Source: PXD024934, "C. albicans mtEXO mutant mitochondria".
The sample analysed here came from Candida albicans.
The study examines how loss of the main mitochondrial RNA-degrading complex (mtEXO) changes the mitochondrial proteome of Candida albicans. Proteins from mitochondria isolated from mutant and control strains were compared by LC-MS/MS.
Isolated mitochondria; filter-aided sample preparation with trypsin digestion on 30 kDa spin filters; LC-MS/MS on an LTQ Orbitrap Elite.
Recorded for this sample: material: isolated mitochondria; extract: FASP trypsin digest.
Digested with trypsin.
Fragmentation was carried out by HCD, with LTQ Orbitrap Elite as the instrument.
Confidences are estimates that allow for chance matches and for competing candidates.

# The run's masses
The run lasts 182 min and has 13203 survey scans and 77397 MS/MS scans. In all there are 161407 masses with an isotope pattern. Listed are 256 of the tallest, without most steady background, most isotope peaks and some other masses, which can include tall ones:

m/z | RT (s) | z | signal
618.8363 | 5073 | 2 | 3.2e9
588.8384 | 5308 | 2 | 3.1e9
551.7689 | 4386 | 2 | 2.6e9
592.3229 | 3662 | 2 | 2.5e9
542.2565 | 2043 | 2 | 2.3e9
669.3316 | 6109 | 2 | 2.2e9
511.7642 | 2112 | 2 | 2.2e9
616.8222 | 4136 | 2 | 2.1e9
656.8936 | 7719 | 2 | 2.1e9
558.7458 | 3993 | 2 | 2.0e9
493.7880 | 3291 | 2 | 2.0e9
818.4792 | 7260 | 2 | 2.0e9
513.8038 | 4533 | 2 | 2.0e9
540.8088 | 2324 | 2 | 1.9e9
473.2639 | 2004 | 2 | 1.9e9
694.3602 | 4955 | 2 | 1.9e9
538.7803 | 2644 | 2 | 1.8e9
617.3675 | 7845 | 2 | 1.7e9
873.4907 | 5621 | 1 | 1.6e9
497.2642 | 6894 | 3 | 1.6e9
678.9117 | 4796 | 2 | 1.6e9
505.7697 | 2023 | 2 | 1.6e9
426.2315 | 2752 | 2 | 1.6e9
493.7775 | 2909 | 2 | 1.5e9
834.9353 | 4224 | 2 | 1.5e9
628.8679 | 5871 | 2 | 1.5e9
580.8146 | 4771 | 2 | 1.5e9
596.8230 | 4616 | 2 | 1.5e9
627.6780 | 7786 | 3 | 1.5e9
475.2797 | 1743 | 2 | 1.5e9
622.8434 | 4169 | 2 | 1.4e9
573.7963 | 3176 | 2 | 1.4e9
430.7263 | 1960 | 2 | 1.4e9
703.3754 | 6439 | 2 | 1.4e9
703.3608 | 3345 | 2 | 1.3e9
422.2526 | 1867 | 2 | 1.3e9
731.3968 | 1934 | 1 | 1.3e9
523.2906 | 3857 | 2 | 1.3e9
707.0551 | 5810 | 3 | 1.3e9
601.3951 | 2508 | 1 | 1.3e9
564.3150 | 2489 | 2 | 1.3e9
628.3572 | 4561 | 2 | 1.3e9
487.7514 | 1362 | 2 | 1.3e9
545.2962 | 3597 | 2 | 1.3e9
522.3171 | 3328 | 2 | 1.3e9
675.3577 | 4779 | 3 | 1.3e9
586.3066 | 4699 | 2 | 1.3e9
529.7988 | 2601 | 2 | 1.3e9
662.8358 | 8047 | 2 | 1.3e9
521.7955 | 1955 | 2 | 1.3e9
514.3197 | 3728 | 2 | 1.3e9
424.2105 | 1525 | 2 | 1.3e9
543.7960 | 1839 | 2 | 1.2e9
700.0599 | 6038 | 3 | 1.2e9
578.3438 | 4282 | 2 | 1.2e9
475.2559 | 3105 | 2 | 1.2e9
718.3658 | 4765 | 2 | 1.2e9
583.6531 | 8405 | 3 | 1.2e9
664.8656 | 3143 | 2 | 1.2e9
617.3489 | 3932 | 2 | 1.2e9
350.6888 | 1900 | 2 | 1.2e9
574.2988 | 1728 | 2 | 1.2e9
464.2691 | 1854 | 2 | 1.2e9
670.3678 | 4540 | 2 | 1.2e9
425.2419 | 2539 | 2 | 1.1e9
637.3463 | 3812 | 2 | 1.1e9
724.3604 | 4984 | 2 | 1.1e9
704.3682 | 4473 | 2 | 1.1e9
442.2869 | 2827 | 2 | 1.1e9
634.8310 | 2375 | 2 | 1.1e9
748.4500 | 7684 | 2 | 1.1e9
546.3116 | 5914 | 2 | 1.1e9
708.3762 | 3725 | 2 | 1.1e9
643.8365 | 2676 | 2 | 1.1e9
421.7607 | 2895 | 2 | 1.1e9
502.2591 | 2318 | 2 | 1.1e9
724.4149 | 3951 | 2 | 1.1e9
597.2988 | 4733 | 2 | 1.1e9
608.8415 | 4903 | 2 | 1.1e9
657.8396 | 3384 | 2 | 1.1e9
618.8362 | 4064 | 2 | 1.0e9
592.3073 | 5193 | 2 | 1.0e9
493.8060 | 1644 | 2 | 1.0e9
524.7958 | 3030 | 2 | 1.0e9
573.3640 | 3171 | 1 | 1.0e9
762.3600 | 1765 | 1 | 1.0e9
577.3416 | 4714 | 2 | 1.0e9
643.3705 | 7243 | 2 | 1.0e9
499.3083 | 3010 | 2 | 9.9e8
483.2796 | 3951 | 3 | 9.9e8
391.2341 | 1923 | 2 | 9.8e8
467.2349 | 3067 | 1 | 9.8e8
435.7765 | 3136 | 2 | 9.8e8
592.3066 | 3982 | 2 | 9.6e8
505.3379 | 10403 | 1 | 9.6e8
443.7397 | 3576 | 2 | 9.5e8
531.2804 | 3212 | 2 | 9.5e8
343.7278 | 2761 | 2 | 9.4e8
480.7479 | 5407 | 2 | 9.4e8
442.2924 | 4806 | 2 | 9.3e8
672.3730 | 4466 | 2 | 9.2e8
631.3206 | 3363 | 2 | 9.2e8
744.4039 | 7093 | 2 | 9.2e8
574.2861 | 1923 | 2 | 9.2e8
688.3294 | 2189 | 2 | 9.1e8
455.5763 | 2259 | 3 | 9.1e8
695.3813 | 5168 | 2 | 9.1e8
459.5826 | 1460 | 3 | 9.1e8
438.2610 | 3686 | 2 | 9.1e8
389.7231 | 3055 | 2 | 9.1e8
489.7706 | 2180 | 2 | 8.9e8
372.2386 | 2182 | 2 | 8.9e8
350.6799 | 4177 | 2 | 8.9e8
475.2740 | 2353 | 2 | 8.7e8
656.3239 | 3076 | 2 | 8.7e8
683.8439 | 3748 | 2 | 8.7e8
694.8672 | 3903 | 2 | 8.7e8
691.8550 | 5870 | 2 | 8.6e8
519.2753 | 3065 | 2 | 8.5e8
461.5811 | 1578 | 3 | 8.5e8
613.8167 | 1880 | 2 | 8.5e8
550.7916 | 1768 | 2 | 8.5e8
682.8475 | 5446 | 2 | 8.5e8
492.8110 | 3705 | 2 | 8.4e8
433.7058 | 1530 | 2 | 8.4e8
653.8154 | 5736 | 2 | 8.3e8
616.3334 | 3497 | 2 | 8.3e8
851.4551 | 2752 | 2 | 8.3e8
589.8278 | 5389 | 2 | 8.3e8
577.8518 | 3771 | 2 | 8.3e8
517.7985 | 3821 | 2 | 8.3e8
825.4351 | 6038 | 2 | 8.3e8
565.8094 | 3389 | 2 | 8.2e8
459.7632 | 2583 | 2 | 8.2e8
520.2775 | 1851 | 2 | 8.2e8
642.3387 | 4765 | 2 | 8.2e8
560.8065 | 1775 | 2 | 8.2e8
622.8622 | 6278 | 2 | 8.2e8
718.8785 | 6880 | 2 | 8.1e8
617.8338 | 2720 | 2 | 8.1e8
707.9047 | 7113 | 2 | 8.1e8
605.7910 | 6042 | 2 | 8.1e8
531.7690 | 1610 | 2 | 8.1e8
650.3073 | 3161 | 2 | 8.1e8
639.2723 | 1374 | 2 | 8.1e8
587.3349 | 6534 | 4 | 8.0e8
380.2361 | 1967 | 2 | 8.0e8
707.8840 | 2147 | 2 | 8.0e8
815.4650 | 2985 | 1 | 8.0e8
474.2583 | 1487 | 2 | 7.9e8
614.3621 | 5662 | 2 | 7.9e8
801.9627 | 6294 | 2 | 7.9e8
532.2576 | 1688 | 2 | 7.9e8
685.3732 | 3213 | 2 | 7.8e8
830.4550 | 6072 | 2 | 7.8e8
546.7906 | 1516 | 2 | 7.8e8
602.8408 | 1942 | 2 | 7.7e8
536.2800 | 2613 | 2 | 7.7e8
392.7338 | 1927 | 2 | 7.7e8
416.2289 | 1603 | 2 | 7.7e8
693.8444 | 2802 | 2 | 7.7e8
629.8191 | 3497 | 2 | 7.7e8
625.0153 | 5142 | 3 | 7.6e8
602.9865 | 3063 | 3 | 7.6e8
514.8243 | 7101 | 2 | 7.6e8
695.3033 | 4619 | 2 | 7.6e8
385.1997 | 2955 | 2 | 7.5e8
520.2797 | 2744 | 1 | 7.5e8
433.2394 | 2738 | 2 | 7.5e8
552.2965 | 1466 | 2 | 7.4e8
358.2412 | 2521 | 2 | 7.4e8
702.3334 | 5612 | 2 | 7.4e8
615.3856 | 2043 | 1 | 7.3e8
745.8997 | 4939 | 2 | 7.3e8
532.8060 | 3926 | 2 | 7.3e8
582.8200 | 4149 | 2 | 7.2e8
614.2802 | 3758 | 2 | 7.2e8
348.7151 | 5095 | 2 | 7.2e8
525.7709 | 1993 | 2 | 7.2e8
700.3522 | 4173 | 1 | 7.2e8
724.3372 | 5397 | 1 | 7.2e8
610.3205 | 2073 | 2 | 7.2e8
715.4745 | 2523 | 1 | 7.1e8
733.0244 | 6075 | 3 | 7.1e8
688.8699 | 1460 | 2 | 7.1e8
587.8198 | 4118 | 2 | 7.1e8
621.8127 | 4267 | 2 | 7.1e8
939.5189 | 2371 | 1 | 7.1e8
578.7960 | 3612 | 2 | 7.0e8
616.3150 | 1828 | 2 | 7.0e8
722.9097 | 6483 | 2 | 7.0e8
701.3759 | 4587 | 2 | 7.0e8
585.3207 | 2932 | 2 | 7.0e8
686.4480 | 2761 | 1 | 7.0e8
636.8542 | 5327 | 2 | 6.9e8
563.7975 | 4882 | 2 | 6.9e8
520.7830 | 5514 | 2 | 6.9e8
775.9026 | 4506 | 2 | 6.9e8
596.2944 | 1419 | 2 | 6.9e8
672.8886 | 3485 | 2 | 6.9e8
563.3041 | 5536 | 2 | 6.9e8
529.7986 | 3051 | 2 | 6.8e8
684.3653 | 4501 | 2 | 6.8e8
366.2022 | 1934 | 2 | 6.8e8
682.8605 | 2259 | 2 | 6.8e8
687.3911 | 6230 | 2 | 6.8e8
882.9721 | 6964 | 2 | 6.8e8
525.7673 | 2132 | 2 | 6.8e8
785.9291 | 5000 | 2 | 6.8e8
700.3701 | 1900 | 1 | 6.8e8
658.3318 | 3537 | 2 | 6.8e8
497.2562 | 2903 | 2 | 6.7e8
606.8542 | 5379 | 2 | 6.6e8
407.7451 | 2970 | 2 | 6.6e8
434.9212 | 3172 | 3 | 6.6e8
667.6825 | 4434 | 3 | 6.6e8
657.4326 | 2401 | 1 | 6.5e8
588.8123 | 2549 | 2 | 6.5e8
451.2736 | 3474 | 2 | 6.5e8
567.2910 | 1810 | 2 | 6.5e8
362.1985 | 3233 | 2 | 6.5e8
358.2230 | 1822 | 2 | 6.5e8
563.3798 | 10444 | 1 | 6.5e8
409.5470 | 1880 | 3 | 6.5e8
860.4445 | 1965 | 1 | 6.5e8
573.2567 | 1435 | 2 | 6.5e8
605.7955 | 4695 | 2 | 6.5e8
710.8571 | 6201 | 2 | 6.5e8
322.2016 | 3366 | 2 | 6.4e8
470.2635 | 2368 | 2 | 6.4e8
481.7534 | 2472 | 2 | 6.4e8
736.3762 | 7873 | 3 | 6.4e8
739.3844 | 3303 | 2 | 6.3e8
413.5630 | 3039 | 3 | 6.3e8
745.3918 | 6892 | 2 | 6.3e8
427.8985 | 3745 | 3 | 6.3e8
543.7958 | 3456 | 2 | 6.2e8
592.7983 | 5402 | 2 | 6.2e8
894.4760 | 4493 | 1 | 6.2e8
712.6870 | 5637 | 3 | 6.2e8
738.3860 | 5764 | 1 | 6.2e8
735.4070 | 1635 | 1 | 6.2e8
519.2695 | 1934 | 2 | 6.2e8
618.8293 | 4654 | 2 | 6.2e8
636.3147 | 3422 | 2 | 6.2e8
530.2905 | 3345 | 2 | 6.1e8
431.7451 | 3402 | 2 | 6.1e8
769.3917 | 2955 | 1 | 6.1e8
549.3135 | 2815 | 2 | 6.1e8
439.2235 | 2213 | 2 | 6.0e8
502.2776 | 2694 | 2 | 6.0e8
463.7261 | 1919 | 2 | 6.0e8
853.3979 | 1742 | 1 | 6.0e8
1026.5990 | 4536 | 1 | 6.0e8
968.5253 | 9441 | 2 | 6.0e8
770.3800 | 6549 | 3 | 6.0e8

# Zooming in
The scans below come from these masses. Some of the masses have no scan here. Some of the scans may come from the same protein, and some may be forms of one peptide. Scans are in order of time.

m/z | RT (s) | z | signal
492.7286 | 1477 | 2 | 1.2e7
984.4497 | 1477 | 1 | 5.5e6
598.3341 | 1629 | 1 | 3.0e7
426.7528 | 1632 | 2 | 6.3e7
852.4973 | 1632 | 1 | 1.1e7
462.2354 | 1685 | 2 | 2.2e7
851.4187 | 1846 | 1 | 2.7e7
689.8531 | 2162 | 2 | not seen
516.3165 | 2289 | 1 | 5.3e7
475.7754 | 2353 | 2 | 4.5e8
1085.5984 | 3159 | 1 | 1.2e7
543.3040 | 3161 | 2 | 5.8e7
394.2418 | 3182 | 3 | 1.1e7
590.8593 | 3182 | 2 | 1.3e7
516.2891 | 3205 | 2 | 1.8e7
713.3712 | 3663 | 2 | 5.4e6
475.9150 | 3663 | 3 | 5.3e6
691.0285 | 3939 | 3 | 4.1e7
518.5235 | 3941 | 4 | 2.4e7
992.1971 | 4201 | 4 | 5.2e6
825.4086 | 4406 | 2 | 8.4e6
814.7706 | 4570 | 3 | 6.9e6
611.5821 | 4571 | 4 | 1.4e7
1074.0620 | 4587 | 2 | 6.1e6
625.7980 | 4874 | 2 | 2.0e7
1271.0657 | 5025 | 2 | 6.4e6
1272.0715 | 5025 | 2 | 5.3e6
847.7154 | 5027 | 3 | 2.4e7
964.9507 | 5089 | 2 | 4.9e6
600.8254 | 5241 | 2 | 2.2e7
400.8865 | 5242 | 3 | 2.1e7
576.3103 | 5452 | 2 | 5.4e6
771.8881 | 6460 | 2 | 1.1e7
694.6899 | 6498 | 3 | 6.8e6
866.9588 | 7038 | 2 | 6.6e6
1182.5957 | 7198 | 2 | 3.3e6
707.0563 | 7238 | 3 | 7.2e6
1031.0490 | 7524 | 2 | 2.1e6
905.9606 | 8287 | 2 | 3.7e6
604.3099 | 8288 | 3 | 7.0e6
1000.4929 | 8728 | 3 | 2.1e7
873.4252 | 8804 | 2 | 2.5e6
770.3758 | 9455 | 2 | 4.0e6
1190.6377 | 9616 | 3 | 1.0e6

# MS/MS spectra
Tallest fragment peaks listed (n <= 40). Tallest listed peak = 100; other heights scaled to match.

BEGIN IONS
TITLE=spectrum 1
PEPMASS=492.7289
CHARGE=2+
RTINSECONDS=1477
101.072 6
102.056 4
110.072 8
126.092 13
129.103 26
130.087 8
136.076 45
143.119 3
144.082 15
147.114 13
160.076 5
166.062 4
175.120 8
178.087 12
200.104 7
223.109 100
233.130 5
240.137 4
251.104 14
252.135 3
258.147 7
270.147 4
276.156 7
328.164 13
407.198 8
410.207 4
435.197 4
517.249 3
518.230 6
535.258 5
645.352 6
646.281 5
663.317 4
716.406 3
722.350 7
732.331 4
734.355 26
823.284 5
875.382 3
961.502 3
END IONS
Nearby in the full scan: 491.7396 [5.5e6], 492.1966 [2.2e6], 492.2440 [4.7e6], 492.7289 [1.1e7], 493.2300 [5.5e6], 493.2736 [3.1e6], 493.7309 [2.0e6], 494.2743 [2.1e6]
ID: SYAQQMEK, probability 0.99
Protein: Uncharacterized protein (CAALFM_C112250CA, Q5A3N2)
Labelled peaks:
- 101.07: imm. Q
- 102.06: imm. E
- 129.10: y1-H2O
- 130.09: y1-NH3
- 136.08: imm. Y
- 147.11: y1
- 200.10: internal AQ
- 223.11: a2
- 251.10: b2
- 258.15: y2-H2O
- 276.16: y2
- 328.16: internal AQQ
- 407.20: y3
- 517.25: y4-H2O
- 518.23: y4-NH3
- 535.26: y4
- 663.32: y5
- 734.36: y6

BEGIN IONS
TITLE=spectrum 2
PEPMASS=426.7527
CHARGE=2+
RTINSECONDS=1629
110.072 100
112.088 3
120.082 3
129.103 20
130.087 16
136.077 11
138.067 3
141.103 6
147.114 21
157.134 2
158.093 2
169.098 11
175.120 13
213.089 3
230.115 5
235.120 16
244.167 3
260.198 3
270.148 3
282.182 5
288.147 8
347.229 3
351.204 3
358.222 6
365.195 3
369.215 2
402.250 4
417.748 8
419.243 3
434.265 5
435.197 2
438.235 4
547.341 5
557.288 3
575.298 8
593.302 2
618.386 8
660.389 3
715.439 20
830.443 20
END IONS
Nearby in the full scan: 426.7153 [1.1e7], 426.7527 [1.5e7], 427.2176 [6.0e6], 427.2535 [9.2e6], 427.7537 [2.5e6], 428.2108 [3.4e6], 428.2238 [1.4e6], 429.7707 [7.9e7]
ID: HPALSSLK, probability 0.99
Protein: Protein PNS1 (PNS1, Q5AB93)
Labelled peaks:
- 110.07: imm. H
- 129.10: y1-H2O
- 130.09: y1-NH3
- 141.10: internal PA-CO
- 147.11: y1
- 169.10: internal PA
- 235.12: b2
- 260.20: y2
- 282.18: internal PAL
- 288.15: b3-H2O
- 347.23: y3
- 358.22: y7^2
- 369.22: internal PALS
- 417.75: p-H2O^2
- 419.24: b4
- 434.27: y4
- 547.34: y5
- 575.30: b6-H2O
- 593.30: b6
- 618.39: y6
- 715.44: y7

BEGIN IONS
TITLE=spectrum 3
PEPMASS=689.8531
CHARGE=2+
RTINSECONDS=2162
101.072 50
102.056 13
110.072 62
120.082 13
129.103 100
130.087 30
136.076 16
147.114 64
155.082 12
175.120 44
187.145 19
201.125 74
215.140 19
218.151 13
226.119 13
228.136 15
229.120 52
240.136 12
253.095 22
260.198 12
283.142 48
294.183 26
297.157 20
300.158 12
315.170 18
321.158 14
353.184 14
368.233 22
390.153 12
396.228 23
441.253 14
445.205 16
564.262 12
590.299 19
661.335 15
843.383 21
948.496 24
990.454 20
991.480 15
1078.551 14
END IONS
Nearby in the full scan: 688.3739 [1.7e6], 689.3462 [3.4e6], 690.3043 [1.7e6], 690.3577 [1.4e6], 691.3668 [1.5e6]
ID: DLASNSASDIEKK via the M+1 peak, probability 0.25 or ISKQAAM[+15.9949]EDELK, probability 0.10 or anything else, probability 0.65
Protein: Uncharacterized protein (CAALFM_CR07310WA, A0A1D8PTG3), if the peptide is right
Labelled peaks, taking the likeliest candidate:
- 102.06: imm. E
- 129.10: y1-H2O
- 130.09: y1-NH3
- 147.11: y1
- 201.13: a2
- 229.12: b2
- 300.16: b3
- 1078.55: y10

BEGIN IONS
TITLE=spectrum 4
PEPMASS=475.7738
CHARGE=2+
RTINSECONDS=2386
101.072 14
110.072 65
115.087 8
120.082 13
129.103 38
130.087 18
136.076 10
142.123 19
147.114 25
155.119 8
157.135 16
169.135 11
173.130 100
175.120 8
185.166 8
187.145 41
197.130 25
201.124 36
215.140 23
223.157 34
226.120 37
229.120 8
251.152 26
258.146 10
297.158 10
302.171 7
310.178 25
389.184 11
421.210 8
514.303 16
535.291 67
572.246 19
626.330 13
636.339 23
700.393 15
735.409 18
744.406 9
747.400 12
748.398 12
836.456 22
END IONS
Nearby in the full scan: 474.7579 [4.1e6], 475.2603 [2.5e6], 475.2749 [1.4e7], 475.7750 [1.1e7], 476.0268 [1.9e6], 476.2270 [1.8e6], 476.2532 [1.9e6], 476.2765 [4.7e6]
ID: ITVTPQYK via the M+1 peak, probability 0.90
Protein: Uncharacterized protein (CAALFM_C108350CA, A0A1D8PEB8)
Labelled peaks:
- 101.07: imm. Q
- 129.10: y1-H2O
- 130.09: y1-NH3
- 136.08: imm. Y
- 147.11: y1
- 187.15: a2
- 197.13: b2-H2O
- 215.14: b2
- 302.17: internal TVT
- 310.18: y2
- 389.18: internal PQY
- 421.21: y3-NH3
- 535.29: y4
- 636.34: y5
- 735.41: y6
- 836.46: y7

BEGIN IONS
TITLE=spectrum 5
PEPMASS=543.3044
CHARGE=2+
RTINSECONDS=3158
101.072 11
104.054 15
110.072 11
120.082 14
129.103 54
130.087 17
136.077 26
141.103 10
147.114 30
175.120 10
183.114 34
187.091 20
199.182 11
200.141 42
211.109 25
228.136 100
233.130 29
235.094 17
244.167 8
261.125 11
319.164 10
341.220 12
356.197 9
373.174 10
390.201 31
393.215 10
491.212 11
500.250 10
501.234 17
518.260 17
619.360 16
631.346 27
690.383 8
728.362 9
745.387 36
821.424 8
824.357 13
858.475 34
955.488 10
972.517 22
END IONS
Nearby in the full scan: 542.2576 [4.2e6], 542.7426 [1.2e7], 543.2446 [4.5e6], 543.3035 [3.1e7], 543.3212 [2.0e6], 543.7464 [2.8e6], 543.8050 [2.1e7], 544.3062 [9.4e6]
ID: INLNLQNEK, probability 0.99
Protein: Uncharacterized protein (CAALFM_C112250CA, Q5A3N2)
Labelled peaks:
- 101.07: imm. Q
- 129.10: y1-H2O
- 130.09: y1-NH3
- 147.11: y1
- 200.14: a2
- 211.11: b2-NH3
- 228.14: b2
- 341.22: b3
- 356.20: internal NLQ
- 373.17: y3-NH3
- 390.20: y3
- 500.25: y4-H2O
- 501.23: y4-NH3
- 518.26: y4
- 631.35: y5
- 728.36: y6-NH3
- 745.39: y6
- 858.48: y7
- 955.49: y8-NH3
- 972.52: y8

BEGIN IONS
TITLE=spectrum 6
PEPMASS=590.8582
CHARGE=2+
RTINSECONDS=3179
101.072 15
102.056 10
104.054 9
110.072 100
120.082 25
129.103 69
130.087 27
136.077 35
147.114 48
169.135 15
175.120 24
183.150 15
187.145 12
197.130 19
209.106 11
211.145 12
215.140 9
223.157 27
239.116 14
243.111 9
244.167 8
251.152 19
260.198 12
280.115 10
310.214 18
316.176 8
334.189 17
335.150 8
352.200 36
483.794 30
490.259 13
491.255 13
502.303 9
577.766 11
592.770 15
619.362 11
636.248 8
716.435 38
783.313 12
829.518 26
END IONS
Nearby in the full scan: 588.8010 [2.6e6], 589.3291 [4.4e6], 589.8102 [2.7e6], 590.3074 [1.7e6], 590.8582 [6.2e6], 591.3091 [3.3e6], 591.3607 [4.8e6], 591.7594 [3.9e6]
ID: LTHITLNQIK, probability 0.99
Protein: Uncharacterized protein (CAALFM_C112250CA, Q5A3N2)
Labelled peaks:
- 101.07: imm. Q
- 110.07: imm. H
- 129.10: y1-H2O
- 130.09: y1-NH3
- 147.11: y1
- 187.15: a2
- 197.13: b2-H2O
- 215.14: b2
- 223.16: internal HI-CO
- 239.12: internal TH
- 243.11: internal NQ
- 251.15: internal HI
- 260.20: y2
- 334.19: b3-H2O
- 352.20: b3
- 483.79: y8^2
- 502.30: y4
- 716.44: y6
- 829.52: y7

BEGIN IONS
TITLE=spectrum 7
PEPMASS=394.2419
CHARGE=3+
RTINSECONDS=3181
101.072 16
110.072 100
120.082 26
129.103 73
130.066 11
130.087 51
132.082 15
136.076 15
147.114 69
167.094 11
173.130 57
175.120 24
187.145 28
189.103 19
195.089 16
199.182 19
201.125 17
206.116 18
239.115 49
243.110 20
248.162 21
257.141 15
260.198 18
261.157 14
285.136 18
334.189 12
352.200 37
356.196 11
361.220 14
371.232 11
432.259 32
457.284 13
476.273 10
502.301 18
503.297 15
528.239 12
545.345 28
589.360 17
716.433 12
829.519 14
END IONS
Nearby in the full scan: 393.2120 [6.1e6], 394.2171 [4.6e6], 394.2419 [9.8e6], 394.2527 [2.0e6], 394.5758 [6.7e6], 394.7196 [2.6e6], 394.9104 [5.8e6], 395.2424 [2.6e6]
The same neutral mass as scan 6, in a different charge state and at about the same time. The peaks in common include that scan's b3, y1, y2, y4, y6 and y7.
ID: LTHITLNQIK, probability 0.99
Protein: Uncharacterized protein (CAALFM_C112250CA, Q5A3N2)
Labelled peaks:
- 101.07: imm. Q
- 110.07: imm. H
- 129.10: y1-H2O
- 130.09: y1-NH3
- 147.11: y1
- 187.15: a2
- 260.20: y2
- 334.19: b3-H2O
- 352.20: b3
- 356.20: internal LNQ
- 371.23: y3-NH3
- 502.30: y4
- 716.43: y6
- 829.52: y7

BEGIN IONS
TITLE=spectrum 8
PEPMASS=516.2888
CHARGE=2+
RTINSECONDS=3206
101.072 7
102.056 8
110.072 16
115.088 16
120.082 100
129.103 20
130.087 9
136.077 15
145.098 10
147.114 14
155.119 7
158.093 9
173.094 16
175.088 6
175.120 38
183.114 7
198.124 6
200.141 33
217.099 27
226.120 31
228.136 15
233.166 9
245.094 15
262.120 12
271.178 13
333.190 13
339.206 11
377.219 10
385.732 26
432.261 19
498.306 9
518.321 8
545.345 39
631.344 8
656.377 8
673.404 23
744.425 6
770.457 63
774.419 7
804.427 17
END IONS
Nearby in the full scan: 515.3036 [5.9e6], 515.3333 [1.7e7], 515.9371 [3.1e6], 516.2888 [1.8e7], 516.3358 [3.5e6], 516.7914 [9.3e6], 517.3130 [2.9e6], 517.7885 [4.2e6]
ID: FNPQLVSAR, probability 0.99
Protein: UBX domain-containing protein (CAALFM_C406740CA, Q5A0W1)
Labelled peaks:
- 101.07: imm. Q
- 120.08: imm. F
- 158.09: y1-NH3
- 175.12: y1
- 198.12: internal PQ-CO
- 226.12: internal PQ
- 245.09: b2-NH3
- 262.12: b2
- 333.19: y3
- 339.21: internal PQL
- 377.22: y7-NH3^2
- 385.73: y7^2
- 432.26: y4
- 545.35: y5
- 656.38: y6-NH3
- 673.40: y6
- 770.46: y7

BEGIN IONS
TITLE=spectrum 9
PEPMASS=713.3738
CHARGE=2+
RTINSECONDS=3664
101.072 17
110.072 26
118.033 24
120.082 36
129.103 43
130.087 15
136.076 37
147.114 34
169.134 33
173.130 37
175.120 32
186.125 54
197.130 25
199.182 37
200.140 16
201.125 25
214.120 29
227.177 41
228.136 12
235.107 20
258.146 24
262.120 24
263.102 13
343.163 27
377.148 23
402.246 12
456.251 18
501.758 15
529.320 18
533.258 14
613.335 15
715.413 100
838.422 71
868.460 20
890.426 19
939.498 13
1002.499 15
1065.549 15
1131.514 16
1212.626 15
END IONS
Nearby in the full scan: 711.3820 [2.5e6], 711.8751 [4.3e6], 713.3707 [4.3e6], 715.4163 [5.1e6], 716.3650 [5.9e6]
ID: NVFNLPSHDQVR, probability 0.90
Protein: Uncharacterized protein (CAALFM_CR07310WA, A0A1D8PTG3)
Labelled peaks:
- 101.07: imm. Q
- 110.07: imm. H
- 120.08: imm. F
- 175.12: y1
- 186.13: a2
- 214.12: b2
- 343.16: internal DQV
- 402.25: y3
- 838.42: y7
- 1065.55: y9
- 1212.63: y10

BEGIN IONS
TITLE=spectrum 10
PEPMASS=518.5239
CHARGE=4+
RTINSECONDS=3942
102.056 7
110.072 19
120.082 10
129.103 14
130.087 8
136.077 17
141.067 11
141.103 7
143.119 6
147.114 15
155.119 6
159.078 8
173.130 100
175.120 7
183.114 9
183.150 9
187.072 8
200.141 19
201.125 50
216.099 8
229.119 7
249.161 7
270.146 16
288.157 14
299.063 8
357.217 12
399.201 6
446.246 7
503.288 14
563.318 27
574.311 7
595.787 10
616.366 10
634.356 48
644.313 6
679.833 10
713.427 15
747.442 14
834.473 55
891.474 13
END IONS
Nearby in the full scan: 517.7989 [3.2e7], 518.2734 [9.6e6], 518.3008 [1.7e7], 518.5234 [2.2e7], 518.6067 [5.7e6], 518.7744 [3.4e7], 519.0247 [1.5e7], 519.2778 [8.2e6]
ID: ADLYLHNPHEPAPIENIK, probability 0.90
Protein: Uncharacterized protein (CAALFM_C112250CA, Q5A3N2)
Labelled peaks:
- 102.06: imm. E
- 110.07: imm. H
- 129.10: y1-H2O
- 130.09: y1-NH3
- 136.08: imm. Y
- 147.11: y1
- 159.08: a2
- 187.07: b2
- 357.22: y6^2
- 503.29: y4
- 574.31: y10^2
- 595.79: b10^2
- 616.37: y5
- 644.31: b11^2
- 679.83: b12^2
- 713.43: y6
Looks chimeric with: SLSLASTISR/2 at m/z 517.80, with y1 175.12, b2 201.13, b3 288.16, y5 563.32, y6 634.36, y7 747.44, y8 834.47

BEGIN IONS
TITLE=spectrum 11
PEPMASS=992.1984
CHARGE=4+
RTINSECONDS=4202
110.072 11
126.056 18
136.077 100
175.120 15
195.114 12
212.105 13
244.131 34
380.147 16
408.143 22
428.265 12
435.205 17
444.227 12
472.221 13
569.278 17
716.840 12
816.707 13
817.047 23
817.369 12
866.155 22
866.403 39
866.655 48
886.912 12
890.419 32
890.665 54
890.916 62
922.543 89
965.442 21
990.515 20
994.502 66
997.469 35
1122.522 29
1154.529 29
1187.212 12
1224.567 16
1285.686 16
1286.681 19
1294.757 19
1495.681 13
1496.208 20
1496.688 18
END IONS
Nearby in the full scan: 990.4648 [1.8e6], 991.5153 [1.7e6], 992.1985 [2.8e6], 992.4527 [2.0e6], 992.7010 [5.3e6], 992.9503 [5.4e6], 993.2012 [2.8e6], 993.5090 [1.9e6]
ID: [+42.0106]-SDYPPPNYPPPNHPQYQQQQDETYHVRPDMER, probability 0.60 or anything else, probability 0.40
Protein: Protein PNS1 (PNS1, Q5AB93), if the peptide is right
Labelled peaks:
- 110.07: imm. H
- 136.08: imm. Y
- 175.12: y1
- 380.15: a3
- 408.14: b3
- 435.21: y3
- 472.22: internal PPNY
- 569.28: internal PPPNY
- 716.84: y11^2
- 816.71: y19^3
- 817.05: y19^3 M+1
- 890.42: y29^4
- 890.67: y29^4 M+1
- 890.92: y29^4 M+2
- 997.47: y24^3
- 1154.53: y28^3
- 1224.57: y19^2
- 1495.68: y24^2

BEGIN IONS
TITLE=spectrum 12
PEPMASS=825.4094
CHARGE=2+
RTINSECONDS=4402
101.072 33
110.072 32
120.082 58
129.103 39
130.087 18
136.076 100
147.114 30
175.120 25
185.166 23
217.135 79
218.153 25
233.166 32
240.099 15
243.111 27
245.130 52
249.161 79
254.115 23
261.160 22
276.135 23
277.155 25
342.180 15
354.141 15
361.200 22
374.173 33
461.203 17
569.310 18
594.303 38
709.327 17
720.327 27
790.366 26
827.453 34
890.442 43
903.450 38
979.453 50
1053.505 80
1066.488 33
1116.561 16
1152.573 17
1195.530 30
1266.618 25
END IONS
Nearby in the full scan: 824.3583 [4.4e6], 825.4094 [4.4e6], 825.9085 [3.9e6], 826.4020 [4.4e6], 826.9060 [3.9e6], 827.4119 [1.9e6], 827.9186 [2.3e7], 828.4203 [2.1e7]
ID: YIEQNVLDQDVDAK, probability 0.90
Protein: UBX domain-containing protein (CAALFM_C406740CA, Q5A0W1)
Labelled peaks:
- 101.07: imm. Q
- 129.10: y1-H2O
- 130.09: y1-NH3
- 136.08: imm. Y
- 147.11: y1
- 218.15: y2
- 249.16: a2
- 277.16: b2
- 342.18: internal QNV
- 790.37: y7
- 903.45: y8
- 1116.56: y10

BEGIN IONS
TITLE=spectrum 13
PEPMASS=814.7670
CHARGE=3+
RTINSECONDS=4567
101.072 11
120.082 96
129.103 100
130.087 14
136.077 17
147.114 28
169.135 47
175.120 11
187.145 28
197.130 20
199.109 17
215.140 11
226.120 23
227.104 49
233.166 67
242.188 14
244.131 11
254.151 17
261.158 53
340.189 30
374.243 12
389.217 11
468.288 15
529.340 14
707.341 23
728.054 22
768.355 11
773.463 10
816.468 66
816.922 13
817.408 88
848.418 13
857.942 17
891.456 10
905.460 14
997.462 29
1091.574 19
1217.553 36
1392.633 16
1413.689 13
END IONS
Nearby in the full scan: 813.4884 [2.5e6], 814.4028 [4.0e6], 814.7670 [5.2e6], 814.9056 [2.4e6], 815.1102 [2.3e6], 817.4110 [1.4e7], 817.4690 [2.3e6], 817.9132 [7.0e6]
ID: FLPELKPSKEETNNDVNLINK, probability 0.90
Protein: UBX domain-containing protein (CAALFM_C406740CA, Q5A0W1)
Labelled peaks:
- 120.08: imm. F
- 129.10: y1-H2O
- 130.09: y1-NH3
- 147.11: y1
- 233.17: a2
- 244.13: y2-NH3
- 261.16: b2
- 340.19: internal LPE
- 374.24: y3
- 728.05: y19^3
- 857.94: y15^2
- 1091.57: b19^2

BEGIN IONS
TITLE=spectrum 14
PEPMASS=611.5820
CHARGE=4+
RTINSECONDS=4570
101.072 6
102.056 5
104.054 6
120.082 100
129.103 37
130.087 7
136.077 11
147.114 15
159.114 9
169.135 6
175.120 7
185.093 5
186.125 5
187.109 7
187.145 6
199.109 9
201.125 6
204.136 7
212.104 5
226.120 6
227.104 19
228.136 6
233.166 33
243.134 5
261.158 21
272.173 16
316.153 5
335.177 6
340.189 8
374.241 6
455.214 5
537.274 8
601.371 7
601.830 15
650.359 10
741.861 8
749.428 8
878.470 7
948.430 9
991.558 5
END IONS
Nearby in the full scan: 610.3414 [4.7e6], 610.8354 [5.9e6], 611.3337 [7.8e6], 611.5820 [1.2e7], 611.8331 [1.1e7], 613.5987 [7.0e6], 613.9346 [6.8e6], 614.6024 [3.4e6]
ID: FLPELKPSKEETNNDVNLINK via the M+1 peak, probability 0.60 or anything else, probability 0.40
Protein: UBX domain-containing protein (CAALFM_C406740CA, Q5A0W1), if the peptide is right
Labelled peaks:
- 102.06: imm. E
- 120.08: imm. F
- 129.10: y1-H2O
- 130.09: y1-NH3
- 147.11: y1
- 233.17: a2
- 261.16: b2
- 340.19: internal LPE
- 374.24: y3
- 601.37: y5

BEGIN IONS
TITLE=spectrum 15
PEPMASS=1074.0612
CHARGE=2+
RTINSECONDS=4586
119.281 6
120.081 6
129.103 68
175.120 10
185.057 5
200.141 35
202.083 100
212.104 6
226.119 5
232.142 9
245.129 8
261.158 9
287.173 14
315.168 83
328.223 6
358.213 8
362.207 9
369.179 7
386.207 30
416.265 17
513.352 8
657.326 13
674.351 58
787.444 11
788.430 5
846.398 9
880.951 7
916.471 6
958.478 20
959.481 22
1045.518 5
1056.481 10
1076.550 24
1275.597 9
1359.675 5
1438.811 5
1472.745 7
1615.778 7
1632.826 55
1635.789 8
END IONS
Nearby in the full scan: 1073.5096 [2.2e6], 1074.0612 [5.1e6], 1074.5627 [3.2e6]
ID: SNIAKPFITEEELPNTTNK via the M+1 peak, probability 0.99
Protein: UBX domain-containing protein (CAALFM_C406740CA, Q5A0W1)
Labelled peaks:
- 120.08: imm. F
- 129.10: y1-H2O
- 185.06: b2-NH3
- 200.14: internal AK
- 202.08: b2
- 212.10: internal PN
- 245.13: internal PF
- 261.16: y2
- 287.17: a3
- 315.17: b3
- 358.21: a4
- 362.21: y3
- 369.18: b4-NH3
- 386.21: b4
- 657.33: y6-NH3
- 674.35: y6
- 787.44: y7
- 880.95: y15^2
- 916.47: y8
- 1045.52: y9
- 1275.60: y11
- 1359.68: b12
- 1472.75: b13
- 1615.78: y14-NH3
- 1632.83: y14

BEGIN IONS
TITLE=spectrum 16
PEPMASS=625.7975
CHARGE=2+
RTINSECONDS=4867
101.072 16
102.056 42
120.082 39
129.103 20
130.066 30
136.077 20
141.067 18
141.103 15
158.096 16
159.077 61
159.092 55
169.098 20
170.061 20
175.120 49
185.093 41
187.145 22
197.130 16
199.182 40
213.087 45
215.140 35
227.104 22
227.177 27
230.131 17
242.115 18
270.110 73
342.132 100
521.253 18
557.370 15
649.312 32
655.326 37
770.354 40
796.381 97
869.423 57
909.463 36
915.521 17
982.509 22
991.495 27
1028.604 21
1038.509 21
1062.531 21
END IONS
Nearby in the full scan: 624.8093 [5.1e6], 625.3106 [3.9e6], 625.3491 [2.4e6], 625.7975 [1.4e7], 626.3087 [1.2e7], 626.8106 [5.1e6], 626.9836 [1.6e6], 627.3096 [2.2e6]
ID: DPEIFQMTNR, probability 0.99
Protein: Protein PNS1 (PNS1, Q5AB93)
Labelled peaks:
- 101.07: imm. Q
- 102.06: imm. E
- 120.08: imm. F
- 175.12: y1
- 185.09: a2
- 213.09: b2
- 342.13: b3
- 521.25: y4
- 649.31: y5
- 796.38: y6
- 909.46: y7
- 1038.51: y8

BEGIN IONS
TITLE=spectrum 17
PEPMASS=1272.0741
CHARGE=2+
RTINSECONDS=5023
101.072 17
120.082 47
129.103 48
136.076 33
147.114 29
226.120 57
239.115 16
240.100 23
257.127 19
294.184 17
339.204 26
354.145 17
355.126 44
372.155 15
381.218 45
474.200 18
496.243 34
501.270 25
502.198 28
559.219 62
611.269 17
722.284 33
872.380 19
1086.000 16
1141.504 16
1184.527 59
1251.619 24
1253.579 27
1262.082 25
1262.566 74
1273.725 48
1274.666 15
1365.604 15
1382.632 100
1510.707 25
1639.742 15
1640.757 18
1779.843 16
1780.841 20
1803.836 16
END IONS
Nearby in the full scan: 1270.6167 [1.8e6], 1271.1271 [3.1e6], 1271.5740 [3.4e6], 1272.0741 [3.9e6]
ID: QQDFGYYEKPTPSQNFDDSFK via the M+2 peak, probability 0.99
Protein: Protein PNS1 (PNS1, Q5AB93)
Labelled peaks:
- 101.07: a1
- 120.08: imm. F
- 129.10: y1-H2O
- 136.08: imm. Y
- 147.11: y1
- 239.12: b2-H2O
- 240.10: b2-NH3
- 257.13: b2
- 294.18: y2
- 354.15: b3-H2O
- 355.13: b3-NH3
- 372.16: b3
- 381.22: y3
- 496.24: y4
- 502.20: b4-NH3
- 559.22: b5-NH3
- 611.27: y5
- 722.28: b6-NH3
- 872.38: y7
- 1141.50: b9-H2O
- 1184.53: y10
- 1262.08: p-H2O^2
- 1262.57: p-NH3^2
- 1365.60: y12-NH3
- 1382.63: y12
- 1510.71: y13

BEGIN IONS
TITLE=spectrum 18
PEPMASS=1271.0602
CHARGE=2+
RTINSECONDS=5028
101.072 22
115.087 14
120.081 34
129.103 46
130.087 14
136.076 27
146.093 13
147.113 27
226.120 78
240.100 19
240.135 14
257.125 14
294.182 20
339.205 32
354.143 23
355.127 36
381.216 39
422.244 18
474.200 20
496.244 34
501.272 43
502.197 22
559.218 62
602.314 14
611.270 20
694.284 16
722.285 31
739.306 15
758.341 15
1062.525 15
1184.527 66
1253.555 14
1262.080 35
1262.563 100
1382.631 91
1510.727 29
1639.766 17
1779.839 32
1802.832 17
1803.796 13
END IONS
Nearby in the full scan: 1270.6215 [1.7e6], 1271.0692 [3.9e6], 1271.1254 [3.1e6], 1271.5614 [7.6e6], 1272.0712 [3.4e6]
ID: QQDFGYYEKPTPSQNFDDSFK, probability 0.90
Protein: Protein PNS1 (PNS1, Q5AB93)
Labelled peaks:
- 101.07: a1
- 120.08: imm. F
- 129.10: y1-H2O
- 130.09: y1-NH3
- 136.08: imm. Y
- 147.11: y1
- 240.10: b2-NH3
- 257.13: b2
- 294.18: y2
- 354.14: b3-H2O
- 355.13: b3-NH3
- 381.22: y3
- 496.24: y4
- 502.20: b4-NH3
- 559.22: b5-NH3
- 611.27: y5
- 722.29: b6-NH3
- 739.31: b6
- 758.34: y6
- 1184.53: y10
- 1262.56: p-NH3^2
- 1382.63: y12
- 1510.73: y13
- 1639.77: y14
- 1802.83: y15

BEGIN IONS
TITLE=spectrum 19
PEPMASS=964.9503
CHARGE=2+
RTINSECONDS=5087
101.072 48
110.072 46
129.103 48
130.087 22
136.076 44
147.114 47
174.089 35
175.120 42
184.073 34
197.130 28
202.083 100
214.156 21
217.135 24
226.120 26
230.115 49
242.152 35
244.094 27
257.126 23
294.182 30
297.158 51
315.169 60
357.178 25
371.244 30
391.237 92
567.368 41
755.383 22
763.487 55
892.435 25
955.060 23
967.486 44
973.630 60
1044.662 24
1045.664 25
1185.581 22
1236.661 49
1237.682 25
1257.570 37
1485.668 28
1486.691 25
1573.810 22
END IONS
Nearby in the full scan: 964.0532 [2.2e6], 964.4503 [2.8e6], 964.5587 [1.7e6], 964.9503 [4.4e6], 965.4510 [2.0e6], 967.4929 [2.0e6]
ID: NSIQDLSDYHNSYPFK via the M+1 peak, probability 0.99
Protein: UBX domain-containing protein (CAALFM_C406740CA, Q5A0W1)
Labelled peaks:
- 101.07: imm. Q
- 110.07: imm. H
- 129.10: y1-H2O
- 130.09: y1-NH3
- 136.08: imm. Y
- 147.11: y1
- 174.09: a2
- 184.07: b2-H2O
- 202.08: b2
- 214.16: internal IQ-CO
- 242.15: internal IQ
- 244.09: internal QD
- 294.18: y2
- 297.16: b3-H2O
- 315.17: b3
- 357.18: internal IQD
- 391.24: y3
- 755.38: y6
- 892.44: y7
- 1257.57: y10
- 1485.67: y12

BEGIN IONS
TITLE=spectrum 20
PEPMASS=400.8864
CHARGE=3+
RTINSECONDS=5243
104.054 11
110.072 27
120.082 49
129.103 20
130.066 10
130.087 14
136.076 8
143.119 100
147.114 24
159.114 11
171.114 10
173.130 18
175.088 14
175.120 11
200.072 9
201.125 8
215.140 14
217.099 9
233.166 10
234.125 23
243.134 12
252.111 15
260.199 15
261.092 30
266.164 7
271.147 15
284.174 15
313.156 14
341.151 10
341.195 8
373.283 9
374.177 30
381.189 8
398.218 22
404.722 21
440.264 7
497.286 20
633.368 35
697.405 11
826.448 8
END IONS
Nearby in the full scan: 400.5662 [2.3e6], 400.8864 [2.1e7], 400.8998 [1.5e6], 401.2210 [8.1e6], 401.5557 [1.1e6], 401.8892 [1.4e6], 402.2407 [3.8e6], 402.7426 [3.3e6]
ID: NFIESLVNHK, probability 0.99
Protein: UBX domain-containing protein (CAALFM_C406740CA, Q5A0W1)
Labelled peaks:
- 110.07: imm. H
- 120.08: imm. F
- 129.10: y1-H2O
- 130.09: y1-NH3
- 147.11: y1
- 234.13: a2
- 266.16: y2-H2O
- 284.17: y2
- 381.19: y3-NH3
- 398.22: y3
- 404.72: y7-H2O^2
- 497.29: y4
- 697.41: y6
- 826.45: y7

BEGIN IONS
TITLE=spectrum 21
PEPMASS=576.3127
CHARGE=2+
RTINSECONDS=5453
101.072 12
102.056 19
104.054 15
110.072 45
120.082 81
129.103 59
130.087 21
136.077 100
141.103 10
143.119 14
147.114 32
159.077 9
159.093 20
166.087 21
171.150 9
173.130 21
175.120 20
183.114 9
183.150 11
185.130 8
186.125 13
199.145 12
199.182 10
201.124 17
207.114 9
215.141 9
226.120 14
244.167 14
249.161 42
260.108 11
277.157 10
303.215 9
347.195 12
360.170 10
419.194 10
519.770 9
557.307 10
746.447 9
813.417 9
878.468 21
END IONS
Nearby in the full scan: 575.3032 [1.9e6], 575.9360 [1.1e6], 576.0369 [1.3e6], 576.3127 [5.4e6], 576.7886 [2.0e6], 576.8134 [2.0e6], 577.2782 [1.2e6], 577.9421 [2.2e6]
ID: LPQLFNYEK, probability 0.90
Protein: UBX domain-containing protein (CAALFM_C406740CA, Q5A0W1)
Labelled peaks:
- 101.07: imm. Q
- 102.06: imm. E
- 120.08: imm. F
- 129.10: y1-H2O
- 130.09: y1-NH3
- 136.08: imm. Y
- 147.11: y1
- 183.15: a2
- 519.77: y8^2
- 813.42: y6

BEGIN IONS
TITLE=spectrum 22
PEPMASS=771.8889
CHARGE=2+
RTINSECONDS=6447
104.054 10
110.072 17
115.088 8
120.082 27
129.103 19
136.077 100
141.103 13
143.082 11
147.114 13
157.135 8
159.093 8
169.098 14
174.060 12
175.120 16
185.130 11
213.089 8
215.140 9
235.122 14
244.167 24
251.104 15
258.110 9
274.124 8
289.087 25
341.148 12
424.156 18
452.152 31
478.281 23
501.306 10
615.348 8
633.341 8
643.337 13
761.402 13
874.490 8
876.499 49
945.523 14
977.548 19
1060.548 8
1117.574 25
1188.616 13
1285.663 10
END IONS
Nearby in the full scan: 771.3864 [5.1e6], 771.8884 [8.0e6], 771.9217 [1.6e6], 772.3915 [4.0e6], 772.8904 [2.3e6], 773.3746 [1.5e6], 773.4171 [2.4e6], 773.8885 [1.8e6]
ID: AADPAGDALNLMVER, probability 0.99
Protein: Uncharacterized protein (CAALFM_C112250CA, Q5A3N2)
Labelled peaks:
- 104.05: imm. M
- 115.09: a2
- 143.08: b2
- 175.12: y1
- 258.11: b3
- 341.15: internal DPAG
- 643.34: y12^2
- 761.40: y6
- 874.49: y7
- 945.52: y8
- 1060.55: y9
- 1117.57: y10
- 1188.62: y11
- 1285.66: y12

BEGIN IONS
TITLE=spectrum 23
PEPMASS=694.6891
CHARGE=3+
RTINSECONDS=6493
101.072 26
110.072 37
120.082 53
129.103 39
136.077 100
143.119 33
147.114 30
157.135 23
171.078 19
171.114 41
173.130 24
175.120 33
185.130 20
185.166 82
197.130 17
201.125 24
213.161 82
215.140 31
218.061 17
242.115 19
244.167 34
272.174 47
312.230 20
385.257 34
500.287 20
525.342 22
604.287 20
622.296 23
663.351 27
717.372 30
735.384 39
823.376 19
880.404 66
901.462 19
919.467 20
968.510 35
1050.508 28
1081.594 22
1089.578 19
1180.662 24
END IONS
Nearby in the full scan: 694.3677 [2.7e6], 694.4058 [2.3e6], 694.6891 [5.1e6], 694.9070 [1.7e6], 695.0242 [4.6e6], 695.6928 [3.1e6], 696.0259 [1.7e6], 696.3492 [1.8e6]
ID: no peptide assigned

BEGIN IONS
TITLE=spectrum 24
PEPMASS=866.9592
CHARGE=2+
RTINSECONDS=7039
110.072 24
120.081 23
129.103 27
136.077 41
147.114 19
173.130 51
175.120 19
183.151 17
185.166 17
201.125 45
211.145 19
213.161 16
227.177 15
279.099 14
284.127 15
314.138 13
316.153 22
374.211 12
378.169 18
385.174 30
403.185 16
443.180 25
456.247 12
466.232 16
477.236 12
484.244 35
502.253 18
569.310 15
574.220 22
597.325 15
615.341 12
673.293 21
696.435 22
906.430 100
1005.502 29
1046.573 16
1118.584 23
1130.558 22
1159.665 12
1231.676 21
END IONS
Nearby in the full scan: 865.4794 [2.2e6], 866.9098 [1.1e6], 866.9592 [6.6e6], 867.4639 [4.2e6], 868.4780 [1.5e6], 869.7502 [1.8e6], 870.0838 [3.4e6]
ID: SLDSVILVPTDEMVSK, probability 0.99
Protein: Uncharacterized protein (CAALFM_CR07310WA, A0A1D8PTG3)
Labelled peaks:
- 129.10: y1-H2O
- 147.11: y1
- 173.13: a2
- 185.17: internal VI-CO
- 201.13: b2
- 213.16: internal VI
- 227.18: internal IL
- 314.14: internal PTD
- 316.15: b3
- 385.17: b4-H2O
- 403.19: b4
- 443.18: internal PTDE
- 484.24: b5-H2O
- 502.25: b5
- 574.22: internal PTDEM
- 597.33: b6-H2O
- 615.34: b6
- 673.29: internal PTDEMV
- 906.43: y8
- 1005.50: y9
- 1118.58: y10
- 1231.68: y11

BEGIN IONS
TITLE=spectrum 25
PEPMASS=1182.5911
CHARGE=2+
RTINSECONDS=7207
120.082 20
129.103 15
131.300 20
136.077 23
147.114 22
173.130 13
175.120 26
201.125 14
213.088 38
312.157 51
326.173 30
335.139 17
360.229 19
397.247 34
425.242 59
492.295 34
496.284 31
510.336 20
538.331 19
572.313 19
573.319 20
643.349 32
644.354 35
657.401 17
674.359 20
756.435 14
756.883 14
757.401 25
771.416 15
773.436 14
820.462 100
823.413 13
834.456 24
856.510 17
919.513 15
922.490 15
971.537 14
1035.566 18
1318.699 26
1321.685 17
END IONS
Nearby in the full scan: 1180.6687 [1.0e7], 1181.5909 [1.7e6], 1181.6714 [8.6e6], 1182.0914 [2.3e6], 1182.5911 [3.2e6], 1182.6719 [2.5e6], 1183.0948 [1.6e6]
ID: MNGPTLEDALDANTVPTYVNVK via the M+2 peak, probability 0.45 or MN[+0.9840]GPTLEDALDANTVPTYVNVK via the M+1 peak, probability 0.10 or MNGPTLEDALDAN[+0.9840]TVPTYVNVK via the M+1 peak, probability 0.05 or anything else, probability 0.40
Protein: Uncharacterized protein (CAALFM_C112250CA, Q5A3N2), if the peptide is right
Labelled peaks, taking the likeliest candidate:
- 129.10: y1-H2O
- 136.08: imm. Y
- 147.11: y1
- 360.23: y3
- 820.46: y7
- 919.51: y8
- 922.49: y17-H2O^2

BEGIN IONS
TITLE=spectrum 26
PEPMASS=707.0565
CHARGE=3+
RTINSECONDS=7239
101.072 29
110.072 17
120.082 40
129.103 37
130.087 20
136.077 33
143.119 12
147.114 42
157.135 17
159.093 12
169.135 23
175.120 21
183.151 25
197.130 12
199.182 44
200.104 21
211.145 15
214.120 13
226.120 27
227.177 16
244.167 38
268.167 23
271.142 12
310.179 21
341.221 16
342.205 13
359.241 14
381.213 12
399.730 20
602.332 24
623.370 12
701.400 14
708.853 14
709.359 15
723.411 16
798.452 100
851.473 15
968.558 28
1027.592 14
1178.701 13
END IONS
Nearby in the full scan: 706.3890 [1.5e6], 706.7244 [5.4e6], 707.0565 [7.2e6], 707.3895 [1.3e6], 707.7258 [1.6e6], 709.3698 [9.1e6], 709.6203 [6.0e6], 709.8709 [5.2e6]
ID: VMTPQPDVAPIGLPVQDALR via the M+2 peak, probability 0.90
Protein: Uncharacterized protein (CAALFM_C112250CA, Q5A3N2)
Labelled peaks:
- 101.07: imm. Q
- 175.12: y1
- 268.17: internal VAP
- 359.24: y3
- 399.73: y7^2
- 602.33: y5
- 701.40: y6
- 723.41: y14-H2O^2
- 798.45: y7
- 968.56: y9
- 1178.70: y11

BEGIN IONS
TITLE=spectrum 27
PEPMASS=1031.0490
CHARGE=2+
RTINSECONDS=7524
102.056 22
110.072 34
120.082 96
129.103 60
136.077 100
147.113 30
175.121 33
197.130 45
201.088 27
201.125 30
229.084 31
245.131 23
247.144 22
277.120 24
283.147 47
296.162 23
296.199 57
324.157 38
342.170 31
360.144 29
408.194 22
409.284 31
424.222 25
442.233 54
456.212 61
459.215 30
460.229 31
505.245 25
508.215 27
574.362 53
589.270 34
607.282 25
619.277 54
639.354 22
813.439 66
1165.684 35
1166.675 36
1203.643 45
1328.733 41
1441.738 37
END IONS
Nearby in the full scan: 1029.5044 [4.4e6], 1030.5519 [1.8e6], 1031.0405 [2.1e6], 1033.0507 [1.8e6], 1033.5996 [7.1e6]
ID: none found

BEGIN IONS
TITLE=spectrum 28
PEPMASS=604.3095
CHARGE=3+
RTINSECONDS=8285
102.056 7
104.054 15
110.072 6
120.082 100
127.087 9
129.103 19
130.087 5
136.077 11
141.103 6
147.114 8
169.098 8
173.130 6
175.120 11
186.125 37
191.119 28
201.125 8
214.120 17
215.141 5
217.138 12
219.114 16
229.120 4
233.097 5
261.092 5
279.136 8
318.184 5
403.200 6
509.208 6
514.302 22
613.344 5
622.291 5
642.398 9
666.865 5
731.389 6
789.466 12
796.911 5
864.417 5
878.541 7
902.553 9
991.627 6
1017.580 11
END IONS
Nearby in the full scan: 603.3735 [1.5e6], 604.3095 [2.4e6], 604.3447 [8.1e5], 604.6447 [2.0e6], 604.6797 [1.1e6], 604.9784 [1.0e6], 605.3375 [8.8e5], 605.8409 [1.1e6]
ID: FAMEDSLDLFKPLER, probability 0.99
Protein: Uncharacterized protein (CAALFM_CR07310WA, A0A1D8PTG3)
Labelled peaks:
- 102.06: imm. E
- 104.05: imm. M
- 120.08: imm. F
- 173.13: internal SL-CO
- 175.12: y1
- 191.12: a2
- 201.13: internal SL
- 219.11: b2
- 229.12: internal LD
- 233.10: internal ME-CO
- 261.09: internal ME
- 514.30: y4
- 642.40: y5
- 666.87: y11^2
- 731.39: y12^2
- 789.47: y6
- 796.91: y13^2
- 902.55: y7
- 1017.58: y8

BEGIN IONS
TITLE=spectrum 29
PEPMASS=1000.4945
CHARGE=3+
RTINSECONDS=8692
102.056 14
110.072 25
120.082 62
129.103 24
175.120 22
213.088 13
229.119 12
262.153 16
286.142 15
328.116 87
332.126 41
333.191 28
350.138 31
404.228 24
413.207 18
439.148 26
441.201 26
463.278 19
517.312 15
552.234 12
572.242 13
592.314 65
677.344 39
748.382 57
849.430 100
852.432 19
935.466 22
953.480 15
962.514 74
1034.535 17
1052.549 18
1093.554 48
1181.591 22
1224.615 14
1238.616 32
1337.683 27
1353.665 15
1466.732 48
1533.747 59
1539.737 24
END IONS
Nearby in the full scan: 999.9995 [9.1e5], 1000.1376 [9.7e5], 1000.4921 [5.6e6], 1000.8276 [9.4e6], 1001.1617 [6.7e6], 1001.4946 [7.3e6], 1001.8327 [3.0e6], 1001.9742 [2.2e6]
ID: unassigned

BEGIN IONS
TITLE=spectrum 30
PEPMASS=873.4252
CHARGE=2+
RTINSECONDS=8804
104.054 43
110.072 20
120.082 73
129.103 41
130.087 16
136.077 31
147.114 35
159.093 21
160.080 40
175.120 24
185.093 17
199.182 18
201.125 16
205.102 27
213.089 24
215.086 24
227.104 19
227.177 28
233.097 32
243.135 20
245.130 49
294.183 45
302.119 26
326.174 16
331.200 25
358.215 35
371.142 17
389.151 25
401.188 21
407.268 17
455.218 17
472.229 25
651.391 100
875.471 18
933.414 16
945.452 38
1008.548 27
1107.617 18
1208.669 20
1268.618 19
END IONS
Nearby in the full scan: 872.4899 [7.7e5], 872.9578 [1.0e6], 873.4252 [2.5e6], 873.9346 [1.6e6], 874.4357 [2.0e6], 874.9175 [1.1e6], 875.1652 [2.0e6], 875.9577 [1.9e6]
ID: MTSSMTVDEIPFIFK, probability 0.90
Protein: Uncharacterized protein (CAALFM_C112250CA, Q5A3N2)
Labelled peaks:
- 104.05: imm. M
- 120.08: imm. F
- 129.10: y1-H2O
- 130.09: y1-NH3
- 147.11: y1
- 201.13: internal TV
- 205.10: a2
- 215.09: b2-H2O
- 233.10: b2
- 243.14: internal EI
- 245.13: internal PF
- 294.18: y2
- 302.12: b3-H2O
- 358.22: internal IPF
- 389.15: b4-H2O
- 407.27: y3
- 455.22: internal DEIP
- 651.39: y5
- 1008.55: y8
- 1107.62: y9
- 1208.67: y10

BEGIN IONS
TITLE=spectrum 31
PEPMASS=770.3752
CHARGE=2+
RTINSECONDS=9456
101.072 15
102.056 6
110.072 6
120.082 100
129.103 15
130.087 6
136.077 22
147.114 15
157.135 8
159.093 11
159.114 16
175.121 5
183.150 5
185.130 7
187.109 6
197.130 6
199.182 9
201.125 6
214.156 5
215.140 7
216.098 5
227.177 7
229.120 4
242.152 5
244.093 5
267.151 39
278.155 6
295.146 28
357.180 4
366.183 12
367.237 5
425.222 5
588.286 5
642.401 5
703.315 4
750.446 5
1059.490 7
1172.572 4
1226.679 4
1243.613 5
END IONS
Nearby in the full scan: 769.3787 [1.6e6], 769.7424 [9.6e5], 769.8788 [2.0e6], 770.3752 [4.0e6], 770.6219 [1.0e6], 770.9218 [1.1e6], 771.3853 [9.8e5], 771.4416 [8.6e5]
ID: FFAIDQLDYFMK via the M+2 peak, probability 0.90
Protein: Uncharacterized protein (CAALFM_CR07310WA, A0A1D8PTG3)
Labelled peaks:
- 101.07: imm. Q
- 120.08: imm. F
- 129.10: y1-H2O
- 130.09: y1-NH3
- 136.08: imm. Y
- 147.11: y1
- 157.14: internal AI-CO
- 185.13: internal AI
- 201.13: internal ID-CO
- 214.16: internal QL-CO
- 216.10: internal DQ-CO
- 229.12: internal ID
- 242.15: internal QL
- 244.09: internal DQ
- 267.15: a2
- 278.16: y2
- 295.15: b2
- 357.18: internal IDQ
- 366.18: b3
- 425.22: y3
- 588.29: y4
- 703.32: y5
- 1059.49: y8
- 1172.57: y9
- 1243.61: y10

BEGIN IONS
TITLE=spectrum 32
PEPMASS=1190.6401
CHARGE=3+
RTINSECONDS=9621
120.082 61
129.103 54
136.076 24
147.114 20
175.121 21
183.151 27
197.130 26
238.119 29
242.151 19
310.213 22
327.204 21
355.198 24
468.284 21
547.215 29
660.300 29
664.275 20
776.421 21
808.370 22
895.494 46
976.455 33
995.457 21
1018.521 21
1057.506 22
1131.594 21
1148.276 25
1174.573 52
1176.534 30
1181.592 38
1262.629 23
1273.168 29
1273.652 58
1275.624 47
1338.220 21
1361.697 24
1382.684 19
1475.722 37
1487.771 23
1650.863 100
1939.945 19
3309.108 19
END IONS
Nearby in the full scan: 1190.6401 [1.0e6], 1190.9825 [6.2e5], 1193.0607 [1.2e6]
ID: GAPGTVLWLKPGEPIIC[+57.0215]KPTATVYEVAQLMTAR via the M+2 peak, probability 0.60 or anything else, probability 0.40
Protein: Uncharacterized protein (CAALFM_C112250CA, Q5A3N2), if the peptide is right
Labelled peaks:
- 136.08: imm. Y
- 175.12: y1
- 355.20: internal PGTV
- 895.49: b9
- 1018.52: y9
- 1131.59: y20^2
- 1181.59: y10
- 1262.63: y11-H2O
- 1273.17: y23^2
- 1650.86: y15

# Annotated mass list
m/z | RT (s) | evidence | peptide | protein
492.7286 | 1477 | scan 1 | SYAQQMEK | Uncharacterized protein (Q5A3N2)
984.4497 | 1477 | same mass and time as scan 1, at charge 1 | SYAQQMEK | Uncharacterized protein (Q5A3N2)
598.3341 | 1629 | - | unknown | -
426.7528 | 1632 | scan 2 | HPALSSLK | PNS1
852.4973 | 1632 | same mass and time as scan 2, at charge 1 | HPALSSLK | PNS1
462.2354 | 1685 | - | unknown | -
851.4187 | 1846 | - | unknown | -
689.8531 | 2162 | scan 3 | DLASNSASDIEKK via the M+1 peak (only a guess) | Uncharacterized protein (A0A1D8PTG3), if the peptide is right
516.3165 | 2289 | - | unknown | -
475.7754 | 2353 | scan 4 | ITVTPQYK via the M+1 peak | Uncharacterized protein (A0A1D8PEB8)
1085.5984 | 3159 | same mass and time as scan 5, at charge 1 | INLNLQNEK | Uncharacterized protein (Q5A3N2)
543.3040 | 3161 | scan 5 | INLNLQNEK | Uncharacterized protein (Q5A3N2)
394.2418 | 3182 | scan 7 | LTHITLNQIK | Uncharacterized protein (Q5A3N2)
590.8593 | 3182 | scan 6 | LTHITLNQIK | Uncharacterized protein (Q5A3N2)
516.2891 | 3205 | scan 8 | FNPQLVSAR | UBX domain-containing protein (Q5A0W1)
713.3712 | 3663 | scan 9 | NVFNLPSHDQVR | Uncharacterized protein (A0A1D8PTG3)
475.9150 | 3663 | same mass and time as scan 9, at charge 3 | NVFNLPSHDQVR | Uncharacterized protein (A0A1D8PTG3)
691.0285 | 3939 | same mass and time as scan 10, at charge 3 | ADLYLHNPHEPAPIENIK | Uncharacterized protein (Q5A3N2)
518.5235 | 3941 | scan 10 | ADLYLHNPHEPAPIENIK | Uncharacterized protein (Q5A3N2)
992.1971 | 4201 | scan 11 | [+42.0106]-SDYPPPNYPPPNHPQYQQQQDETYHVRPDMER (uncertain) | PNS1, if the peptide is right
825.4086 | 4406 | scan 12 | YIEQNVLDQDVDAK | UBX domain-containing protein (Q5A0W1)
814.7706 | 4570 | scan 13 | FLPELKPSKEETNNDVNLINK | UBX domain-containing protein (Q5A0W1)
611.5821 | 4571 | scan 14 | FLPELKPSKEETNNDVNLINK via the M+1 peak (uncertain) | UBX domain-containing protein (Q5A0W1), if the peptide is right
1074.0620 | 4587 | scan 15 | SNIAKPFITEEELPNTTNK via the M+1 peak | UBX domain-containing protein (Q5A0W1)
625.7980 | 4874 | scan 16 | DPEIFQMTNR | PNS1
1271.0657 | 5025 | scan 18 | QQDFGYYEKPTPSQNFDDSFK | PNS1
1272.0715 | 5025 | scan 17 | QQDFGYYEKPTPSQNFDDSFK via the M+2 peak | PNS1
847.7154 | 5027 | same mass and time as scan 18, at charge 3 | QQDFGYYEKPTPSQNFDDSFK | PNS1
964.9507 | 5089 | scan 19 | NSIQDLSDYHNSYPFK via the M+1 peak | UBX domain-containing protein (Q5A0W1)
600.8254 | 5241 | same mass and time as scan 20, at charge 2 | NFIESLVNHK | UBX domain-containing protein (Q5A0W1)
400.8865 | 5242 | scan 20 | NFIESLVNHK | UBX domain-containing protein (Q5A0W1)
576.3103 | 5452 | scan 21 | LPQLFNYEK | UBX domain-containing protein (Q5A0W1)
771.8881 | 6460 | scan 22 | AADPAGDALNLMVER | Uncharacterized protein (Q5A3N2)
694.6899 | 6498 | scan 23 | unknown | -
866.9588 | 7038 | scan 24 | SLDSVILVPTDEMVSK | Uncharacterized protein (A0A1D8PTG3)
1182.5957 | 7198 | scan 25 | MNGPTLEDALDANTVPTYVNVK via the M+2 peak (only a guess) | Uncharacterized protein (Q5A3N2), if the peptide is right
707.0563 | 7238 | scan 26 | VMTPQPDVAPIGLPVQDALR via the M+2 peak | Uncharacterized protein (Q5A3N2)
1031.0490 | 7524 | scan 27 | unknown | -
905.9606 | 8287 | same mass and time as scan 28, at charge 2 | FAMEDSLDLFKPLER | Uncharacterized protein (A0A1D8PTG3)
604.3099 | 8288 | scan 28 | FAMEDSLDLFKPLER | Uncharacterized protein (A0A1D8PTG3)
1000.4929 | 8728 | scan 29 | unknown | -
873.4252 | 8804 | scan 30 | MTSSMTVDEIPFIFK | Uncharacterized protein (Q5A3N2)
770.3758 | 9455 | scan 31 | FFAIDQLDYFMK via the M+2 peak | Uncharacterized protein (A0A1D8PTG3)
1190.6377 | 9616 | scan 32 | GAPGTVLWLKPGEPIIC[+57.0215]KPTATVYEVAQLMTAR via the M+2 peak (uncertain) | Uncharacterized protein (Q5A3N2), if the peptide is right

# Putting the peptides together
- Scans 1, 5, 6, 7, 10, 22, 26 and 30: 7 peptides of Uncharacterized protein (CAALFM_C112250CA, Q5A3N2). These scans cover residues 128-142, 165-172, 290-309, 337-346, 437-451 and 532-558 of its 605 residues. Scans 25 and 32 may belong here too.
- Scans 2, 16, 17 and 18: 3 peptides of Protein PNS1 (PNS1, Q5AB93). These scans cover residues 34-54, 305-312 and 488-497 of its 518 residues. Scan 11 may belong here too.
- Scans 8, 12, 13, 15, 19, 20 and 21: 7 peptides of UBX domain-containing protein (CAALFM_C406740CA, Q5A0W1). These scans cover residues 207-215, 222-242, 277-286, 352-370, 382-390, 453-466 and 527-542 of its 593 residues. Scan 14 may belong here too.
- Scans 9, 24, 28 and 31: 4 peptides of Uncharacterized protein (CAALFM_CR07310WA, A0A1D8PTG3). These scans cover residues 121-136, 225-236, 394-408 and 429-440 of its 631 residues. Scan 3 may belong here too.